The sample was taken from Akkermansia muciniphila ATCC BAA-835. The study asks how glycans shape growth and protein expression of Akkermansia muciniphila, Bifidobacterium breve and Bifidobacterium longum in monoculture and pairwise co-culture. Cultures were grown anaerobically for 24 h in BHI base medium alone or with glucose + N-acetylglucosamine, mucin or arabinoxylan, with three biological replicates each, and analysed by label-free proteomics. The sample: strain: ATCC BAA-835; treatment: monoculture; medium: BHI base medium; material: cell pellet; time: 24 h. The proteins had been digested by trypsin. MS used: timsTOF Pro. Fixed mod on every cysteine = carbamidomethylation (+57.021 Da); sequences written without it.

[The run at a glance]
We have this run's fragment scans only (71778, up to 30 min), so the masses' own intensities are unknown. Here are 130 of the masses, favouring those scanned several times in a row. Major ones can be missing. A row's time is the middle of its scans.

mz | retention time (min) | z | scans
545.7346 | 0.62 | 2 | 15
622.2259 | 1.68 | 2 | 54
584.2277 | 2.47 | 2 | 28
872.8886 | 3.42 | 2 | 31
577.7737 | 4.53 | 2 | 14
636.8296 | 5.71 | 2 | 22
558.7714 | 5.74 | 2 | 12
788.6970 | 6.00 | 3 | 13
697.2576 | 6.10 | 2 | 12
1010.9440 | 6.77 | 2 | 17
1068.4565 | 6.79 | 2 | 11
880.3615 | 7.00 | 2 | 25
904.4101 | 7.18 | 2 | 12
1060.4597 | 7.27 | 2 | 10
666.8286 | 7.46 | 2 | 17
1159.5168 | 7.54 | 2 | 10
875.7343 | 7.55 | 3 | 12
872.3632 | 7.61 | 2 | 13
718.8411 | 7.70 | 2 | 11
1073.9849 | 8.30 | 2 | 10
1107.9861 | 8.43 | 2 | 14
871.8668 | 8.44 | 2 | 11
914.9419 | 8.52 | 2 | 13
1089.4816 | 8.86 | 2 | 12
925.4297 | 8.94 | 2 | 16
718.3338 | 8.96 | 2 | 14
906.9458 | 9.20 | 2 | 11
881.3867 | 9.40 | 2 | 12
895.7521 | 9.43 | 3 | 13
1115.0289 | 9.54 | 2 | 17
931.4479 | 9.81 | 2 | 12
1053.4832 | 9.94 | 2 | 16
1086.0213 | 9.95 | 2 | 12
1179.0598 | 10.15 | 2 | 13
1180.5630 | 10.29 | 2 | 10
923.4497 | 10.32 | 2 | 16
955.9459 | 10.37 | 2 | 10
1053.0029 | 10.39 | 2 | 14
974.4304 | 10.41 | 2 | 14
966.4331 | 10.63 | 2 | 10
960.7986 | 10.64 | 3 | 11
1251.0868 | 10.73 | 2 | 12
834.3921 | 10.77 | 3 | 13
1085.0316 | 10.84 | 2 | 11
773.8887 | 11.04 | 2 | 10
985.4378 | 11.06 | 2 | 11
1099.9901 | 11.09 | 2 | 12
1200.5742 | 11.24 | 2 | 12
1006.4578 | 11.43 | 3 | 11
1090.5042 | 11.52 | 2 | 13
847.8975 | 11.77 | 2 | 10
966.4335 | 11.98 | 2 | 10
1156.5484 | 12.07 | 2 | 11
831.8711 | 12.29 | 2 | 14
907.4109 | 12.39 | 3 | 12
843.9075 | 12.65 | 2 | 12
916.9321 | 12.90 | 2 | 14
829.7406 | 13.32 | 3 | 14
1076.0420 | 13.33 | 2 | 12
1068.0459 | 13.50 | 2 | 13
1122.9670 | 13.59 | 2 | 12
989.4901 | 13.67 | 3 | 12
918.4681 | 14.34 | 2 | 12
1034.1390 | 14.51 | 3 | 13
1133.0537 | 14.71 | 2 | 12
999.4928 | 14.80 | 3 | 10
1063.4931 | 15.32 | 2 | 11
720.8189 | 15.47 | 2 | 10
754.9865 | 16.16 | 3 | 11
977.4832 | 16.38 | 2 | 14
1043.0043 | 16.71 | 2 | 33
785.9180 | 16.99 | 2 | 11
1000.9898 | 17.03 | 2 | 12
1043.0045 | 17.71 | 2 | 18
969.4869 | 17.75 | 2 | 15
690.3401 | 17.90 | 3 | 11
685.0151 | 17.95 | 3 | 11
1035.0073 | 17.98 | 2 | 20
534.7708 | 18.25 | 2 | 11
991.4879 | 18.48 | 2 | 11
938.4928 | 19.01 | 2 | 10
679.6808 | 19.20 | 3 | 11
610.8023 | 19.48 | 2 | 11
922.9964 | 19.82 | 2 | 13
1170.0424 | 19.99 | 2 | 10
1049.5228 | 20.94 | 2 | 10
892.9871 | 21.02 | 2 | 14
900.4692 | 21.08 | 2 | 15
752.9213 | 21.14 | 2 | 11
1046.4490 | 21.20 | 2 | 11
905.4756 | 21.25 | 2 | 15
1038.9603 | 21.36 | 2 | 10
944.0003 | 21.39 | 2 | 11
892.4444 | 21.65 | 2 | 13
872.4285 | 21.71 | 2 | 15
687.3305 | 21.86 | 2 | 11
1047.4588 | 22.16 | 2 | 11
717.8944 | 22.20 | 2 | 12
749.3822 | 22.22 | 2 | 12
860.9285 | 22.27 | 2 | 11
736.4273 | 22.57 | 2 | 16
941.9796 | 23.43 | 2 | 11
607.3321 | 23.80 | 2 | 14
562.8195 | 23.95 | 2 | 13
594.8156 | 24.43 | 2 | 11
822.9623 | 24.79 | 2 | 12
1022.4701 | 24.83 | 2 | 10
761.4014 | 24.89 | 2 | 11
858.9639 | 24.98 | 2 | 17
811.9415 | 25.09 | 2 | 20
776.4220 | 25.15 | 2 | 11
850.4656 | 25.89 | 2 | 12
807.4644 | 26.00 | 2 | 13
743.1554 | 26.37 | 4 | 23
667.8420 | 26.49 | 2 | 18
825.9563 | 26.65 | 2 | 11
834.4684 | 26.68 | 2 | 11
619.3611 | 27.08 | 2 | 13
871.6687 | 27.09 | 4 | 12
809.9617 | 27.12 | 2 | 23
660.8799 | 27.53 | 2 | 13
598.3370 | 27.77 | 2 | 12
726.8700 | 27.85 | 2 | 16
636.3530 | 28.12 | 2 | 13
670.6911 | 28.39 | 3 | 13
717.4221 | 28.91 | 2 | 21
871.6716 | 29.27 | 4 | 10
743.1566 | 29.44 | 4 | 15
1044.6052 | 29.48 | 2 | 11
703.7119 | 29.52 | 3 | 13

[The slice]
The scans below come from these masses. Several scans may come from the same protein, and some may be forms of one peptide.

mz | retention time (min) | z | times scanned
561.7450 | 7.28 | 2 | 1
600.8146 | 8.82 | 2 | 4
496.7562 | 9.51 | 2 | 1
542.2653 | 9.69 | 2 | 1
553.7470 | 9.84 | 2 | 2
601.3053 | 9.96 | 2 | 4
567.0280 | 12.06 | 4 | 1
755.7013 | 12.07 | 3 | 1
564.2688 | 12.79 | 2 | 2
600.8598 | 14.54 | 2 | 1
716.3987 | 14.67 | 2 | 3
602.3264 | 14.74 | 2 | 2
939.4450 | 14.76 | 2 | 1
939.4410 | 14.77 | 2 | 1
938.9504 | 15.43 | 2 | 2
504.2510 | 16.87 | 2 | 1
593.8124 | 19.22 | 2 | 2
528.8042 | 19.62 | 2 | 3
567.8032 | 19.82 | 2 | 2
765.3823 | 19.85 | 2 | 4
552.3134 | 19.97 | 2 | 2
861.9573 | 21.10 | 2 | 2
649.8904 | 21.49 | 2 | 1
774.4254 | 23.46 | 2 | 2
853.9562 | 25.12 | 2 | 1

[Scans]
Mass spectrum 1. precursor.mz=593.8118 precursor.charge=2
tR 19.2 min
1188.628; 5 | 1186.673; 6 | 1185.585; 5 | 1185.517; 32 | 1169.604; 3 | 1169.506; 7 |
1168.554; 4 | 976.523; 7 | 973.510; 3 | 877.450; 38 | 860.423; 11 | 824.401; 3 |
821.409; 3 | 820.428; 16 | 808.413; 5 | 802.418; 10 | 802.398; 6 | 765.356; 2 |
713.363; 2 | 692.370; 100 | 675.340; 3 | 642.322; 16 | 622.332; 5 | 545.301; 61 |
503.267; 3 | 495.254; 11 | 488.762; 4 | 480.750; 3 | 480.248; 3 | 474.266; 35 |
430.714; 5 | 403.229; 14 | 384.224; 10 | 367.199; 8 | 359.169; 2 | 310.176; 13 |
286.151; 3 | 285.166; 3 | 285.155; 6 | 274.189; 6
Marked peaks: 274.189 y2, 403.229 y3, 474.266 y4, 545.301 y5, 692.370 y6, 820.428 y7, 877.450 y8, 976.523 y9, 488.762 y9 2+, 310.176 b3, 367.199 b4, 495.254 b5, 642.322 b6, 713.363 b7, 675.340 y6-NH3, 802.418 y7-H2O, 860.423 y8-NH3, 430.714 y8-NH3 2+, 480.248 y9-NH3 2+, 285.155 VGQ internal, 384.224 VVGQ internal, 480.750 y9-NH3 2+ M+1
Putative IDs:
#1 (pyro)-QVVGQFAAEVR, very high

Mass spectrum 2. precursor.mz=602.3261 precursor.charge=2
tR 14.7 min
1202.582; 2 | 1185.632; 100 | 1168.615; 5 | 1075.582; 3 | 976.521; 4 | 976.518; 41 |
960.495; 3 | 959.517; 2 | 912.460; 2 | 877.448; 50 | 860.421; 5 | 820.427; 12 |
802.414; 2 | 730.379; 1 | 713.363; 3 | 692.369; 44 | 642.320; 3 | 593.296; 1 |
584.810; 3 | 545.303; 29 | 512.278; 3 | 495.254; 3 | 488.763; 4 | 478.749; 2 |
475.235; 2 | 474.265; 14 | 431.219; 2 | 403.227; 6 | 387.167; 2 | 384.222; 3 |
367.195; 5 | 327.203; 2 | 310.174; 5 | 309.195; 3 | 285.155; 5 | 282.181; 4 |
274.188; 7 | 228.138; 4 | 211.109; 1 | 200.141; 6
Compared with scan 1, the neutral mass is about 17.03 Da heavier. Shared peaks include scan 1's y3, y4, y5, y6, y7, y8, y9 and y9 2+. Shifted by that mass: scan 1's b3 to 327.203, b4 to 384.222, b5 to 512.278, b7 to 730.379.
Marked peaks: 274.188 y2, 403.227 y3, 474.265 y4, 545.303 y5, 692.369 y6, 820.427 y7, 877.448 y8, 976.521 y9, 488.763 y9 2+, 1075.582 y10, 327.203 b3, 384.222 b4, 512.278 b5, 730.379 b7, 802.414 y7-H2O, 860.421 y8-NH3, 211.109 b2-NH3, 309.195 b3-H2O, 310.174 b3-NH3, 367.195 b4-NH3, 495.254 b5-NH3, 642.320 b6-NH3, 713.363 b7-NH3, 912.460 b9-H2O, 200.141 a2, 285.155 VGQ internal
Putative IDs:
#1 QVVGQFAAEVR, very high

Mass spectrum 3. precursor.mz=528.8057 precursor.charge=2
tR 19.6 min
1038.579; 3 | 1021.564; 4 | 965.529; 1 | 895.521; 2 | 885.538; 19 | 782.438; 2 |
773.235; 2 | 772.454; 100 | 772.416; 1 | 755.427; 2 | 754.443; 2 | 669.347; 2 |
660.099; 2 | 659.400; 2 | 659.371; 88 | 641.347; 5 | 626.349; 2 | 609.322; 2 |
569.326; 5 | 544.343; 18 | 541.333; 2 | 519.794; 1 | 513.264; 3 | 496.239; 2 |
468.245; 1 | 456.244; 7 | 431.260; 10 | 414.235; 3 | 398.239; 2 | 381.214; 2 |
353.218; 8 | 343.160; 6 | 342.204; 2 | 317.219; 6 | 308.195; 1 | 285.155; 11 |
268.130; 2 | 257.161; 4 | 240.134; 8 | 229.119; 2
Marked peaks: 317.219 y3, 431.260 y4, 544.343 y5, 659.371 y6, 772.454 y7, 885.538 y8, 285.155 b3, 398.239 b4, 513.264 b5, 626.349 b6, 414.235 y4-NH3, 754.443 y7-H2O, 755.427 y7-NH3, 268.130 b3-NH3, 381.214 b4-NH3, 496.239 b5-NH3, 609.322 b6-NH3, 257.161 a3, 519.794 p-H2O 2+, 229.119 LD internal, 342.204 ILD internal, 343.160 DLN internal, 456.244 NILD internal
Putative IDs:
#1 GNILDLNLGK, very high

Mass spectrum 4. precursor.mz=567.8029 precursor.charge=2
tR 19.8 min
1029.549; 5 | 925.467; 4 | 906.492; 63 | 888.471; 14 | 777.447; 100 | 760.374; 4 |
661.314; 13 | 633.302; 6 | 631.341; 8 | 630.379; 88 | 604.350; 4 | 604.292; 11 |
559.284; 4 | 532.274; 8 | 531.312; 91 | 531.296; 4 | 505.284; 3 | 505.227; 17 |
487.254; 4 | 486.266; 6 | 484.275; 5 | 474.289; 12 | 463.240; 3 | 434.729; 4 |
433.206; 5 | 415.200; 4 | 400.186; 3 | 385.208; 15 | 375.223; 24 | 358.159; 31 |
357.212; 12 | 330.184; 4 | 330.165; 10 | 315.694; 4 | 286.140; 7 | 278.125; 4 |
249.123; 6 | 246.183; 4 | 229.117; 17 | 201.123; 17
Marked peaks: 246.183 y2, 375.223 y3, 474.289 y4, 531.312 y5, 630.379 y6, 315.694 y6 2+, 777.447 y7, 906.492 y8, 229.117 b2, 358.159 b3, 505.227 b4, 604.292 b5, 661.314 b6, 760.374 b7, 357.212 y3-H2O, 888.471 y8-H2O, 201.123 a2, 330.165 a3, 559.284 p-NH3 2+, 286.140 GVE internal, 385.208 VGVE internal, 433.206 EFVG internal
Putative IDs:
#1 DLEFVGVEVK, very high

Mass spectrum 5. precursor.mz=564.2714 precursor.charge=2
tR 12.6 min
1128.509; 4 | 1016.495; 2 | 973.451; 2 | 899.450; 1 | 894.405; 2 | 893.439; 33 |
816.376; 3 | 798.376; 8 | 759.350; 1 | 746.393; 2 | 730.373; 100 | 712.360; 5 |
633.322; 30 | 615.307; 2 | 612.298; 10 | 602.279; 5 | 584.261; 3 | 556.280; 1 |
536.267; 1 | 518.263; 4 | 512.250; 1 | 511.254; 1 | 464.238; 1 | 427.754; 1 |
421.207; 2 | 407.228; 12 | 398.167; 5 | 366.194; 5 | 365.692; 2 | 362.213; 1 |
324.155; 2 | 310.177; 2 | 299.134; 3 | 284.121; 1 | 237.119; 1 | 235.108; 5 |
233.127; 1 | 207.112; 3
Marked peaks: 310.177 y2, 407.228 y3, 536.267 y4, 633.322 y5, 730.373 y6, 365.692 y6 2+, 893.439 y7, 235.108 b2, 398.167 b3, 518.263 y4-H2O, 615.307 y5-H2O, 712.360 y6-H2O, 207.112 a2, 324.155 PPE internal, 421.207 PPEP internal
Putative IDs:
#1 AYYPPEPYK, very high

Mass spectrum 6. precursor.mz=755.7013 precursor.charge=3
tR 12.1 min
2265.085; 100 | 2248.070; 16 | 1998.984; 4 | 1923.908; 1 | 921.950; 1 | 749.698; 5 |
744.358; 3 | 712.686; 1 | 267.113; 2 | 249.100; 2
Marked peaks: 921.950 y16 2+, 1998.984 y18, 712.686 y19 3+, 267.113 b2, 249.100 b2-H2O, 749.698 p-H2O 3+, 2265.085 p
Putative IDs:
#1 EHGVNLSSHESRPVTDELMK, low

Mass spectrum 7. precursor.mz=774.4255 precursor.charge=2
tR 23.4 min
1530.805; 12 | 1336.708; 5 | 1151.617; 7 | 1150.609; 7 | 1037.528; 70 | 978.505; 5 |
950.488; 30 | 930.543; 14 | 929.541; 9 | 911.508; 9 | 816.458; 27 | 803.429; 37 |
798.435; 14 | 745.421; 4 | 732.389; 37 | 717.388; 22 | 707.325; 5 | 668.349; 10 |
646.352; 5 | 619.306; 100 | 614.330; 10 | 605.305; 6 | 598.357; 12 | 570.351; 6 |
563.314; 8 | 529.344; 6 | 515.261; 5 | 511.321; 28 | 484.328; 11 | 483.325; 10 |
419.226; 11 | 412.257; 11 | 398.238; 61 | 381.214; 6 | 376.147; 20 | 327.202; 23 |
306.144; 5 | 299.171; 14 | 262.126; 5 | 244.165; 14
Marked peaks: 244.165 y2, 619.306 y5, 732.389 y6, 803.429 y7, 950.488 y8, 1037.528 y9, 1150.609 y10, 668.349 y12 2+, 327.202 b3, 398.238 b4, 511.321 b5, 598.357 b6, 745.421 b7, 816.458 b8, 929.541 b9, 381.214 b4-NH3, 483.325 a5, 299.171 NAL internal, 306.144 SFA internal, 376.147 PYD internal, 419.226 ALSF internal, 1151.617 y10 M+1
Putative IDs:
#1 LVNALSFALPYDPK, very high

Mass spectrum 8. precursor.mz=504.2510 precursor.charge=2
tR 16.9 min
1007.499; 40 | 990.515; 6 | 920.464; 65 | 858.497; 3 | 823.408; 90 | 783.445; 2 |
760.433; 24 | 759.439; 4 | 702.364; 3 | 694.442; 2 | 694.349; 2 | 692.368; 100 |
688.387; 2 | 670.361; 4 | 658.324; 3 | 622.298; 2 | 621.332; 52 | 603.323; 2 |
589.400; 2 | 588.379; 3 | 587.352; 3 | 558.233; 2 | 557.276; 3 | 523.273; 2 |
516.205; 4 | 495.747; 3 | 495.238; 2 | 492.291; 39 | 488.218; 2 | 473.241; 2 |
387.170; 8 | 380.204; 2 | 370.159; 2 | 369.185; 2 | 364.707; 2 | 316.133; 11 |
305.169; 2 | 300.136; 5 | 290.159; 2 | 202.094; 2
Marked peaks: 492.291 y4, 621.332 y5, 692.368 y6, 823.408 y7, 920.464 y8, 316.133 b3, 387.170 b4, 516.205 b5, 603.323 y5-H2O, 488.218 a5, 495.238 p-H2O 2+, 1007.499 p, 300.136 PMA internal
Putative IDs:
#1 SPMAEGLFR, very high

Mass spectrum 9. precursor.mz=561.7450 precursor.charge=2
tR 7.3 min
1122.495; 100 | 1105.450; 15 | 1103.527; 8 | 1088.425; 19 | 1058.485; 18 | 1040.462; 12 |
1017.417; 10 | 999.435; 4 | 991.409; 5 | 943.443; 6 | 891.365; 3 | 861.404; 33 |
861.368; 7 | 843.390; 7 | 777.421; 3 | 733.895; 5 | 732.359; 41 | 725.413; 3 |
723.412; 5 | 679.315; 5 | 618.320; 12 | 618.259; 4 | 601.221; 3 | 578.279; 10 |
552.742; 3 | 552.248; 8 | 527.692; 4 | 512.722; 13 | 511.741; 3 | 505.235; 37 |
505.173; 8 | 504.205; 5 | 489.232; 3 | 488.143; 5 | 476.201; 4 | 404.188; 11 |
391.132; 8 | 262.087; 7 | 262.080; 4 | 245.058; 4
Marked peaks: 404.188 y3, 505.235 y4, 618.320 y5, 732.359 y6, 861.404 y7, 262.087 b2, 391.132 b3, 505.173 b4, 618.259 b5, 843.390 y7-H2O, 991.409 y8-NH3, 245.058 b2-NH3, 488.143 b4-NH3, 601.221 b5-NH3, 552.742 p-H2O 2+
Putative IDs:
#1 NM(ox)ENLTNDR, very high

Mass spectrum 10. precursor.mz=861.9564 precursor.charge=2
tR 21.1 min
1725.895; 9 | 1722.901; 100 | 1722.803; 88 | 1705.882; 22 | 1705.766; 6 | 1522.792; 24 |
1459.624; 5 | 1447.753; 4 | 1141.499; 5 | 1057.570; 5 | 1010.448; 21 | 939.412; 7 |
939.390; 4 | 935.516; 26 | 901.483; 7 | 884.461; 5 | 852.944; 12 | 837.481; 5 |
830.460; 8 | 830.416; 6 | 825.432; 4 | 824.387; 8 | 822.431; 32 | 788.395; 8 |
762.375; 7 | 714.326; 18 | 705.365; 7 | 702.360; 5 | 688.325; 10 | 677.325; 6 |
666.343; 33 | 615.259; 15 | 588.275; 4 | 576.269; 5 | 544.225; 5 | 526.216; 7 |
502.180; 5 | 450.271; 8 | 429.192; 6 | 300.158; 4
Marked peaks: 450.271 y4, 666.343 y6, 822.431 y8, 935.516 y9, 705.365 y13 2+, 1522.792 y14, 788.395 b7, 901.483 b8, 1057.570 b10, 837.481 b8-CH4SO, 884.461 b8-NH3, 852.944 p-H2O 2+, 1722.901 p
Putative IDs:
#1 SLLNNM(ox)VIGVSEGFVK, high
Probably co-isolated: DAIEDAVADFTANESR [z=2] - 300.158 b3, 544.225 b5, 576.269 y5, 615.259 b6, 677.325 y6, 714.326 b7, 824.387 y7, 939.412 y8, 1010.448 y9

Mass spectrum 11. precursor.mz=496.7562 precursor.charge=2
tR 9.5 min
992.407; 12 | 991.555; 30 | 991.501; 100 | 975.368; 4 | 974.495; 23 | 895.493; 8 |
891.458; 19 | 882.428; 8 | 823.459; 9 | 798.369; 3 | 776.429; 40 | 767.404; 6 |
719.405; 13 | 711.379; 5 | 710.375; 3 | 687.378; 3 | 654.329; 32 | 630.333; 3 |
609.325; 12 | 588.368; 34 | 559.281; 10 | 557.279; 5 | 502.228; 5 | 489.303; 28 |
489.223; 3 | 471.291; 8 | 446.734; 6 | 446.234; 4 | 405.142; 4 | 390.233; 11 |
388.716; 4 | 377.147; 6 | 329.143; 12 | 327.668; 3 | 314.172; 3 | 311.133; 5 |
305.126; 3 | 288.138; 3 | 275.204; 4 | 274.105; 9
Marked peaks: 275.204 y2, 390.233 y3, 489.303 y4, 588.368 y5, 719.405 y6, 776.429 y7, 388.716 y7 2+, 891.458 y8, 446.234 y8 2+, 274.105 b3, 405.142 b4, 471.291 y4-H2O, 377.147 a4, 288.138 GMV internal, 314.172 VVD internal
Putative IDs:
#1 TDGMVVDKK, very high

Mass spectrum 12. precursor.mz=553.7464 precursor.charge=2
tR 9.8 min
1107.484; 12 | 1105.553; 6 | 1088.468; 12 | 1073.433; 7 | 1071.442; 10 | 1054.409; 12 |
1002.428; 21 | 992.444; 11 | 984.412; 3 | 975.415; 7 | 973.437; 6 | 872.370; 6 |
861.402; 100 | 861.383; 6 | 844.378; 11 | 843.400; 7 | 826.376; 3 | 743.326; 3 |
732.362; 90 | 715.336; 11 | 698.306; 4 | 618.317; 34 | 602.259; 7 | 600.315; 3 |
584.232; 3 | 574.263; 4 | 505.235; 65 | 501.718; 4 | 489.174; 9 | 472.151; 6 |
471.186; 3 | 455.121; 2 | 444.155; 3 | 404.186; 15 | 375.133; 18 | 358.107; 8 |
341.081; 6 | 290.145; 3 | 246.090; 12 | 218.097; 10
Compared with scan 9, the neutral mass is about 16.00 Da lighter. The peaks in common include scan 9's y3, y4, y5, y6 and y7. Shifted by that mass: scan 9's b2 to 246.090, b3 to 375.133, b4 to 489.174, b5 to 602.259.
Marked peaks: 290.145 y2, 404.186 y3, 505.235 y4, 618.317 y5, 732.362 y6, 861.402 y7, 992.444 y8, 246.090 b2, 375.133 b3, 489.174 b4, 602.259 b5, 715.336 y6-NH3, 843.400 y7-H2O, 844.378 y7-NH3, 975.415 y8-NH3, 358.107 b3-NH3, 472.151 b4-NH3, 218.097 a2, 574.263 a5
Putative IDs:
#1 NMENLTNDR, very high

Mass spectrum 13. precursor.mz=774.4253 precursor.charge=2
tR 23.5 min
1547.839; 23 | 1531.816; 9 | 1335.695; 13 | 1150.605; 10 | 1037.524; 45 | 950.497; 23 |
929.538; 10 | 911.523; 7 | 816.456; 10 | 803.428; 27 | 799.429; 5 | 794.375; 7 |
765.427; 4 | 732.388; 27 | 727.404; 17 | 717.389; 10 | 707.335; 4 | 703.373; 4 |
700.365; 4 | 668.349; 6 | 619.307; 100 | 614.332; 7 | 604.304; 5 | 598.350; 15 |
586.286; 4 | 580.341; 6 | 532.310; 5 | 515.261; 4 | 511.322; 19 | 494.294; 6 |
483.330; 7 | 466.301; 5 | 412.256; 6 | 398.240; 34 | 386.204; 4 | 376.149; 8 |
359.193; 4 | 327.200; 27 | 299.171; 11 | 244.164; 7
The same precursor as scan 7 and at about the same time. Recurring here: that scan's y2, y5, y6, y7, y8, y9, y10 and y12 2+.
Marked peaks: 244.164 y2, 359.193 y3, 619.307 y5, 732.388 y6, 803.428 y7, 950.497 y8, 1037.524 y9, 1150.605 y10, 1335.695 y12, 668.349 y12 2+, 327.200 b3, 398.240 b4, 511.322 b5, 598.350 b6, 816.456 b8, 929.538 b9, 494.294 b5-NH3, 580.341 b6-H2O, 727.404 b7-H2O, 799.429 b8-NH3, 911.523 b9-H2O, 483.330 a5, 765.427 p-H2O 2+, 1547.839 p, 299.171 NAL internal, 376.149 PYD internal, 386.204 NALS internal
Putative IDs:
#1 LVNALSFALPYDPK, very high

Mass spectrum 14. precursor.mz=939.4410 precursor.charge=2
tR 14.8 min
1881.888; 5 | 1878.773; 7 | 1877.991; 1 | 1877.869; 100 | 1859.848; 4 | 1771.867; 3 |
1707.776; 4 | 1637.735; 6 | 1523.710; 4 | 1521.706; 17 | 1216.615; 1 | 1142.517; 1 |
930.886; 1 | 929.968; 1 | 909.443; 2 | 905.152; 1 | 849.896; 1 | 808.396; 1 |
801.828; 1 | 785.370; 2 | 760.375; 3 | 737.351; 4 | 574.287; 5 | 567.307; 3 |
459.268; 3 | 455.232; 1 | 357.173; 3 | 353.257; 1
Marked peaks: 459.268 y4, 574.287 y5, 737.351 y6, 808.396 y7, 909.443 y8, 1521.706 y14, 1707.776 y16, 357.173 b4, 567.307 b6, 1877.869 p
Putative IDs:
#1 GIADPIGCGQTAYN(deam)NVAR, high
#2 GIADPIGCGQTAYNN(deam)VAR, very low
The site of the modification is ambiguous.

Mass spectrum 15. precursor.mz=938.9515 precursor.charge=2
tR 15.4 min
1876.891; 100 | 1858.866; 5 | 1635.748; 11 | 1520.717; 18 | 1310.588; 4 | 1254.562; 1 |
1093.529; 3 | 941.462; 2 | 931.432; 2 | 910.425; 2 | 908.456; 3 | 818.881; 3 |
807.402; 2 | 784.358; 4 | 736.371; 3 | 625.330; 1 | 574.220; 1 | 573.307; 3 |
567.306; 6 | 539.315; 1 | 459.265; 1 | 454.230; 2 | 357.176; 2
Relative to scan 14, this peptide measures about 0.98 Da lighter. Shared peaks include that scan's b4, b6 and y4. Moved by the same mass: scan 14's y5 to 573.307, y6 to 736.371, y7 to 807.402, y8 to 908.456, y14 to 1520.717.
Marked peaks: 459.265 y4, 573.307 y5, 736.371 y6, 807.402 y7, 908.456 y8, 1093.529 y10, 1310.588 y12, 1520.717 y14, 1635.748 y15, 910.425 y17 2+, 357.176 b4, 454.230 b5, 567.306 b6, 784.358 b8, 539.315 a6, 1876.891 p
Putative IDs:
#1 GIADPIGCGQTAYNNVAR, very high

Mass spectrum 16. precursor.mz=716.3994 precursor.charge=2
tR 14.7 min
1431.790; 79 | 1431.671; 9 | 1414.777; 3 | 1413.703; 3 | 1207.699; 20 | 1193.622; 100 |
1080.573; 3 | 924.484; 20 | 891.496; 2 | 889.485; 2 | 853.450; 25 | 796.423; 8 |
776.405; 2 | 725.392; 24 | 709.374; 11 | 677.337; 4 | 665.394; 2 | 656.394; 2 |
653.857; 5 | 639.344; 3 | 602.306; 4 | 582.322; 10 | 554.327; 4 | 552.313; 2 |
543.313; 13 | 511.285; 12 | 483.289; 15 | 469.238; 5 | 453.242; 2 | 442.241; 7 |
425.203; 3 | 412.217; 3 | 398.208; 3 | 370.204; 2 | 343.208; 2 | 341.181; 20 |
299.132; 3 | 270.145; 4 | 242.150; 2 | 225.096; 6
Marked peaks: 543.313 y5, 656.394 y6, 1207.699 y11, 225.096 b2, 677.337 b6, 776.405 b7, 889.485 b8, 1431.790 p
Putative IDs:
#1 SHPINQVIPEGLK, high

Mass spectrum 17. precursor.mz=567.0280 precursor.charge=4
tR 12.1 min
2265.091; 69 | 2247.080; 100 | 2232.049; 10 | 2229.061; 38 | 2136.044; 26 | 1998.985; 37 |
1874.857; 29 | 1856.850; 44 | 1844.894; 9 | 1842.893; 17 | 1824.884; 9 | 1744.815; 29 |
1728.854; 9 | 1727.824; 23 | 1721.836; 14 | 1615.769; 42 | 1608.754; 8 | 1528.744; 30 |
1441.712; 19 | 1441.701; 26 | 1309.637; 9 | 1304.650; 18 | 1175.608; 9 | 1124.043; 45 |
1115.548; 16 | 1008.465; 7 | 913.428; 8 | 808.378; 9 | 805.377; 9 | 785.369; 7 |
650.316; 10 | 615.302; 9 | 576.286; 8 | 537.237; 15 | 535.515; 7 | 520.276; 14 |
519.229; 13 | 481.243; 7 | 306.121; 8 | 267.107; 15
Marked peaks: 520.276 y4, 1175.608 y10, 1304.650 y11, 1441.712 y12, 481.243 y12 3+, 1528.744 y13, 1615.769 y14, 808.378 y14 2+, 1728.854 y15, 1842.893 y16, 1998.985 y18, 2136.044 y19, 267.107 b2, 537.237 b5, 650.316 b6, 1874.857 b17, 1824.884 y16-H2O, 913.428 y16-NH3 2+, 306.121 b3-H2O, 519.229 b5-H2O, 1727.824 b16-H2O, 1856.850 b17-H2O, 2265.091 p
Putative IDs:
#1 EHGVNLSSHESRPVTDELMK, very high

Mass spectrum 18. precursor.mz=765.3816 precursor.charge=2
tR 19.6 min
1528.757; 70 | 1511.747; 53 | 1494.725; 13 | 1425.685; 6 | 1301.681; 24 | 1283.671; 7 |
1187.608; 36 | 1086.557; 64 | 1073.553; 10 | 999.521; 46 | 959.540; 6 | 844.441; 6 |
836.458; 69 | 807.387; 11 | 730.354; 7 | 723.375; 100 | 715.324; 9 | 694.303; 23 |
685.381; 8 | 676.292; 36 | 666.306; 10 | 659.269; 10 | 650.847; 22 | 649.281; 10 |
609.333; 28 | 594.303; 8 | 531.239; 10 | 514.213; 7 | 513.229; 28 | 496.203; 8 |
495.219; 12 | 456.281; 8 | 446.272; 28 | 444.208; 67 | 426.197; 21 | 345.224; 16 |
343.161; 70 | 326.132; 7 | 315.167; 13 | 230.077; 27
Marked peaks: 345.224 y3, 446.272 y4, 609.333 y5, 723.375 y6, 836.458 y7, 999.521 y8, 1086.557 y9, 1187.608 y10, 594.303 y10 2+, 650.847 y11 2+, 230.077 b2, 343.161 b3, 444.208 b4, 531.239 b5, 694.303 b6, 807.387 b7, 1283.671 y11-NH3, 326.132 b3-NH3, 426.197 b4-H2O, 513.229 b5-H2O, 514.213 b5-NH3, 676.292 b6-H2O, 315.167 a3, 666.306 a6
Putative IDs:
#1 NDLTSYINYTGLR, very high

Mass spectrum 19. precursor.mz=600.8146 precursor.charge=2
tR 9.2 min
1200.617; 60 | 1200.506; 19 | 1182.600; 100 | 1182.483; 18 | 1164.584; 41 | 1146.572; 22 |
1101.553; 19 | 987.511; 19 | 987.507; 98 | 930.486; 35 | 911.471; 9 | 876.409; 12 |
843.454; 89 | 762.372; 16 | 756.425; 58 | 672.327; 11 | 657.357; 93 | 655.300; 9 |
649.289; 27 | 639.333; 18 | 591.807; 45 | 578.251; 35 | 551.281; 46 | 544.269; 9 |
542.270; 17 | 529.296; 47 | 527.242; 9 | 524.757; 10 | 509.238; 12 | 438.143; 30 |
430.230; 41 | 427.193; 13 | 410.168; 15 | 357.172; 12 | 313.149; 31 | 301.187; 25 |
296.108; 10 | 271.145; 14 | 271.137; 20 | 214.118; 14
Marked peaks: 301.187 y3, 430.230 y4, 529.296 y5, 657.357 y6, 756.425 y7, 843.454 y8, 930.486 y9, 987.511 y10, 1101.553 y11, 551.281 y11 2+, 214.118 b2, 271.137 b3, 544.269 b6, 672.327 b7, 542.270 y11-H2O 2+, 427.193 b5-H2O, 527.242 b6-NH3, 655.300 b7-NH3, 591.807 p-H2O 2+, 1200.617 p
Putative IDs:
#1 VNGSSVQVEGPK, very high
Probably co-isolated: CYNLASNSDR [z=2] - 438.143 b3, 578.251 y5, 649.289 y6, 762.372 y7

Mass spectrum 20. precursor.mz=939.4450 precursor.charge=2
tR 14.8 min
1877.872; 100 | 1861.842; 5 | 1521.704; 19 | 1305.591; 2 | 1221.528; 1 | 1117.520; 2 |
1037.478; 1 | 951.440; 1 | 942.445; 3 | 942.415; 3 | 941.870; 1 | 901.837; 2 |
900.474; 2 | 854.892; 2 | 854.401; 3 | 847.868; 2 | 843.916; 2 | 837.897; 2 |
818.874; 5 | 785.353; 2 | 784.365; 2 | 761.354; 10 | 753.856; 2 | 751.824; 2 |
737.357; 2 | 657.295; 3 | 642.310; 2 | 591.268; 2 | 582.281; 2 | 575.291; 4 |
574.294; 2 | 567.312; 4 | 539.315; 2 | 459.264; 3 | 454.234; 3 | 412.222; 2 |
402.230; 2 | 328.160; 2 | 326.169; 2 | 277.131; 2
The same precursor as scan 14 and at about the same time. Shared peaks include that scan's b6, y4, y5, y6 and y14.
Marked peaks: 459.264 y4, 574.294 y5, 737.357 y6, 1521.704 y14, 761.354 y14 2+, 818.874 y15 2+, 854.401 y16 2+, 454.234 b5, 567.312 b6, 784.365 b8, 951.440 b10-H2O, 539.315 a6, 1877.872 p, 326.169 DPI internal
Putative IDs:
#1 GIADPIGCGQTAYN(deam)NVAR, high
#2 GIADPIGCGQTAYNN(deam)VAR, very low
The site of the modification is ambiguous.

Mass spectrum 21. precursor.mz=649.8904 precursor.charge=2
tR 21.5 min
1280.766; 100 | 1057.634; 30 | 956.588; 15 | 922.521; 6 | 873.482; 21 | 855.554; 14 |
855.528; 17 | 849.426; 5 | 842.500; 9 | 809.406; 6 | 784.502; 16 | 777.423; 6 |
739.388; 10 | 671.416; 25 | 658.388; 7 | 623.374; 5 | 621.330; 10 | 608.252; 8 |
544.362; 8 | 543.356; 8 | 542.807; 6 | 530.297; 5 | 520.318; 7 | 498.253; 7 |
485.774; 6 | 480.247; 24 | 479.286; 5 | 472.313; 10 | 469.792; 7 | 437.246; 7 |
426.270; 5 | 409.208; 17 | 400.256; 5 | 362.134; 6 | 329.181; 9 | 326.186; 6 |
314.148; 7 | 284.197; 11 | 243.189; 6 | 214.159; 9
Marked peaks: 543.356 y5, 671.416 y6, 784.502 y7, 855.528 y8, 956.588 y9, 1057.634 y10, 469.792 y9-H2O 2+, 520.318 y10-H2O 2+, 498.253 b5-NH3, 739.388 b7-NH3, 922.521 b9-H2O, 214.159 a2, 426.270 IQAI internal
Putative IDs:
#1 QLTTAIQAIIAR, very high

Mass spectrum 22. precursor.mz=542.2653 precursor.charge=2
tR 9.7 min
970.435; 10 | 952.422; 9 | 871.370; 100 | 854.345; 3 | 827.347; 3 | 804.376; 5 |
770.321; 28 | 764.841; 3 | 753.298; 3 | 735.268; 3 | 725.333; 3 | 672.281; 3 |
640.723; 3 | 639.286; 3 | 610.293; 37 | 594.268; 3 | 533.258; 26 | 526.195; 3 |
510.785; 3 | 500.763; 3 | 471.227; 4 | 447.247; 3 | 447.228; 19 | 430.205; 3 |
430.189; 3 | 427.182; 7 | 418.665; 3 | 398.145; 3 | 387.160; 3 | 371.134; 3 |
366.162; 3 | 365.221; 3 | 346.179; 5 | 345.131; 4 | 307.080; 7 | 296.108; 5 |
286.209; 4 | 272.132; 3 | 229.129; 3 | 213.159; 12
Marked peaks: 346.179 y3, 447.228 y4, 610.293 y5, 770.321 y6, 871.370 y7, 970.435 y8, 213.159 b2, 272.132 y2-NH3, 430.205 y4-NH3, 753.298 y6-NH3, 854.345 y7-NH3, 427.182 y7-H2O 2+, 952.422 y8-H2O, 286.209 a3, 533.258 p-H2O 2+, 526.195 TCYT internal
Putative IDs:
#1 LVTCYTGNR, very high

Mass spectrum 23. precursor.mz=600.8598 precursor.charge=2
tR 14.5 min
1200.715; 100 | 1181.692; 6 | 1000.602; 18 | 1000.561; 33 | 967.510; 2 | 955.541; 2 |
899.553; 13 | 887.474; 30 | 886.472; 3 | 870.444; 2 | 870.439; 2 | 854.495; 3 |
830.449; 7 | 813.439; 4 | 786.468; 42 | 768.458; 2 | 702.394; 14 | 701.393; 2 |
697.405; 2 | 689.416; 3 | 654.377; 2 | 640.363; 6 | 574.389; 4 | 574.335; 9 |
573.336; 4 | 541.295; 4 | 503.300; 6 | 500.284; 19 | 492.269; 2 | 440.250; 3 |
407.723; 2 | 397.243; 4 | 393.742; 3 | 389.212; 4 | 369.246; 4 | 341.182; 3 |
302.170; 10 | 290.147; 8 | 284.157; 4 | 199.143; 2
Marked peaks: 574.389 y5, 689.416 y6, 786.468 y7, 393.742 y7 2+, 899.553 y8, 1000.602 y9, 302.170 b3, 854.495 b8, 955.541 b9, 768.458 y7-H2O, 284.157 b3-H2O, 397.243 b4-H2O, 1200.715 p, 341.182 PDK internal, 440.250 PDKV internal, 541.295 PDKVT internal, 640.363 PDKVTV internal
Putative IDs:
#1 SITLPDKVTVK, very high
Probably co-isolated: VVIGQQALVDR [z=2] - 199.143 b2, 290.147 y2, 369.246 b4, 389.212 y3, 573.336 y5, 701.393 y6, 886.472 y8

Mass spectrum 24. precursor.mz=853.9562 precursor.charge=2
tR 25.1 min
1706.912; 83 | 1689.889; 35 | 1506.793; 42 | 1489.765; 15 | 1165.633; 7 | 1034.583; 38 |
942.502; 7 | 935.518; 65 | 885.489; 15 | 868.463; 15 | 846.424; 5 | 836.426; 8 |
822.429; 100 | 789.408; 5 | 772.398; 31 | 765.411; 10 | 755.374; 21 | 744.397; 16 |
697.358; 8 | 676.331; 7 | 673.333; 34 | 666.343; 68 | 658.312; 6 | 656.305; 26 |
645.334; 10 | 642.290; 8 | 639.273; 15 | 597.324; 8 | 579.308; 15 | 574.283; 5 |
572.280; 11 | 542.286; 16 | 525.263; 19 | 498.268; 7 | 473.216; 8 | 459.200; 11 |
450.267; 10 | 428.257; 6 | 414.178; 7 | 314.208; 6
Against scan 10, this peptide measures about 16.00 Da lighter. Recurring here: that scan's y4, y6, y8 and y9. Shifted by that mass, divided by the ion's charge: scan 10's b7 to 772.398, b8 to 885.489, y13 2+ to 697.358, y14 to 1506.793.
Marked peaks: 450.267 y4, 579.308 y5, 666.343 y6, 765.411 y7, 822.429 y8, 935.518 y9, 1034.583 y10, 1165.633 y11, 697.358 y13 2+, 1506.793 y14, 314.208 b3, 428.257 b4, 542.286 b5, 673.333 b6, 772.398 b7, 885.489 b8, 942.502 b9, 1489.765 y14-NH3, 525.263 b5-NH3, 656.305 b6-NH3, 755.374 b7-NH3, 868.463 b8-NH3, 645.334 a6, 1706.912 p, 459.200 NNMV internal, 473.216 LNNM internal
Putative IDs:
#1 SLLNNMVIGVSEGFVK, very high

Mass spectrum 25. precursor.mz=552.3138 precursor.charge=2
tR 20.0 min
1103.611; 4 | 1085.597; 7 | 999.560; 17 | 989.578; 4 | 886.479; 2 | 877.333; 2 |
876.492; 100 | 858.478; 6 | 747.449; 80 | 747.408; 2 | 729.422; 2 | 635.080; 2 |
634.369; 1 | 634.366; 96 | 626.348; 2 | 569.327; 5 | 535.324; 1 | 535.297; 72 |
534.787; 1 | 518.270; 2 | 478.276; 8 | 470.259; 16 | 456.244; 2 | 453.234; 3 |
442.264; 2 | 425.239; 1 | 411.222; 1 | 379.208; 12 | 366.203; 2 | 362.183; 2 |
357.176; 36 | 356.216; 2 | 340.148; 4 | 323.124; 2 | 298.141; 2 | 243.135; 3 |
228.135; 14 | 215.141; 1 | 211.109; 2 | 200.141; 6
Marked peaks: 379.208 y3, 478.276 y4, 535.297 y5, 634.366 y6, 747.449 y7, 876.492 y8, 989.578 y9, 228.135 b2, 357.176 b3, 470.259 b4, 569.327 b5, 626.348 b6, 362.183 y3-NH3, 518.270 y5-NH3, 858.478 y8-H2O, 211.109 b2-NH3, 340.148 b3-NH3, 453.234 b4-NH3, 200.141 a2, 442.264 a4, 1103.611 p, 243.135 LE internal, 356.216 LEI internal
Putative IDs:
#1 NLEIVGVGFR, very high

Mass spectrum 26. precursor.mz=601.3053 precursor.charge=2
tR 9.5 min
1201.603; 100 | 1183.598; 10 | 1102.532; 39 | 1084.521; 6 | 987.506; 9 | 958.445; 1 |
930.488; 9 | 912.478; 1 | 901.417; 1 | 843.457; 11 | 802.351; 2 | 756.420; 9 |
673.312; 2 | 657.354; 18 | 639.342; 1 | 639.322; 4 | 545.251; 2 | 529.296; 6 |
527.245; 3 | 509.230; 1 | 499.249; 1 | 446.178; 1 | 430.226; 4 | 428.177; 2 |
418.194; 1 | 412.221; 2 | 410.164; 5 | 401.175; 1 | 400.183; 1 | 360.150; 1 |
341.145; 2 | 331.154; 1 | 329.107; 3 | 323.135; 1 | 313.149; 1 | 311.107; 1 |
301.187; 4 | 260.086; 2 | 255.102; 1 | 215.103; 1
Against scan 19, this peptide measures about 0.98 Da heavier. The peaks in common include that scan's y3, y4, y5, y6, y7, y8, y9 and y10. Moved by the same mass: that scan's b2 to 215.103, b6 to 545.251, b7 to 673.312, y11 to 1102.532.
Marked peaks: 301.187 y3, 430.226 y4, 529.296 y5, 657.354 y6, 756.420 y7, 843.457 y8, 930.488 y9, 987.506 y10, 1102.532 y11, 215.103 b2, 545.251 b6, 673.312 b7, 901.417 b9, 958.445 b10, 412.221 y4-H2O, 639.342 y6-H2O, 912.478 y9-H2O, 1084.521 y11-H2O, 341.145 b4-H2O, 428.177 b5-H2O, 527.245 b6-H2O, 1201.603 p, 260.086 N(deam)GS internal
Putative IDs:
#1 VN(deam)GSSVQVEGPK, very high

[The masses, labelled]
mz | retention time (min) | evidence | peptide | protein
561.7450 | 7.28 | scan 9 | NM(ox)ENLTNDR | Glycoside hydrolase family 31 (B2UQU9)
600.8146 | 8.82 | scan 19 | VNGSSVQVEGPK | rplF
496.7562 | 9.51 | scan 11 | TDGMVVDKK | Glycoside hydrolase family 31 (B2UQU9)
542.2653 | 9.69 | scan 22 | LVTCYTGNR | protein-tyrosine-phosphatase (B2UM71)
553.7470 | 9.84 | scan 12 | NMENLTNDR | Glycoside hydrolase family 31 (B2UQU9)
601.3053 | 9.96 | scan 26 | VN(deam)GSSVQVEGPK | rplF
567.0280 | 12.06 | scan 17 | EHGVNLSSHESRPVTDELMK | protein-tyrosine-phosphatase (B2UM71)
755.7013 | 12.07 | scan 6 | EHGVNLSSHESRPVTDELMK (uncertain) | protein-tyrosine-phosphatase (B2UM71), if the peptide is right
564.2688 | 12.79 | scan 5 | AYYPPEPYK | rplF
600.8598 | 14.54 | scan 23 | SITLPDKVTVK | rplF
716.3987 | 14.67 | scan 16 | SHPINQVIPEGLK | rplF
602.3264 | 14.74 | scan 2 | QVVGQFAAEVR | rplF
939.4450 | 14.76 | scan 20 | GIADPIGCGQTAYN(deam)NVAR (site uncertain) | protein-tyrosine-phosphatase (B2UM71)
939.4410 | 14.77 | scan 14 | GIADPIGCGQTAYN(deam)NVAR (site uncertain) | protein-tyrosine-phosphatase (B2UM71)
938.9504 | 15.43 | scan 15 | GIADPIGCGQTAYNNVAR | protein-tyrosine-phosphatase (B2UM71)
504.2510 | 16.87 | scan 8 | SPMAEGLFR | protein-tyrosine-phosphatase (B2UM71)
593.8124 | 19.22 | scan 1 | (pyro)-QVVGQFAAEVR | rplF
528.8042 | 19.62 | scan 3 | GNILDLNLGK | rplF
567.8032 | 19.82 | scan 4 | DLEFVGVEVK | Glycoside hydrolase family 31 (B2UQU9)
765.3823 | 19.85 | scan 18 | NDLTSYINYTGLR | Glycoside hydrolase family 31 (B2UQU9)
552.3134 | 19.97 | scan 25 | NLEIVGVGFR | rplF
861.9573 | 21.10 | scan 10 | SLLNNM(ox)VIGVSEGFVK | rplF
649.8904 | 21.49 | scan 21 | QLTTAIQAIIAR | protein-tyrosine-phosphatase (B2UM71)
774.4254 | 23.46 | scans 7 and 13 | LVNALSFALPYDPK | Glycoside hydrolase family 31 (B2UQU9)
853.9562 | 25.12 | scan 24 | SLLNNMVIGVSEGFVK | rplF

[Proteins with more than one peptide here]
- Scans 1, 2, 3, 5, 10, 16, 19, 23, 24, 25 and 26: 8 peptides of Large ribosomal subunit protein uL6 (rplF, B2UQM5). These scans cover residues 8-30, 70-95, 100-122 and 139-158 of its 179 residues.
- Scans 4, 7, 9, 11, 12, 13 and 18: 5 peptides of Glycoside hydrolase family 31 (Amuc_1008, B2UQU9). These scans cover residues 1101-1113, 1216-1239, 1243-1251 and 1297-1305 of its 1311 residues.
- Scans 8, 14, 15, 17, 20, 21 and 22: 5 peptides of protein-tyrosine-phosphatase (Amuc_1697, B2UM71). These scans cover residues 18-26, 60-79 and 108-146 of its 151 residues. Scan 6 may belong here too.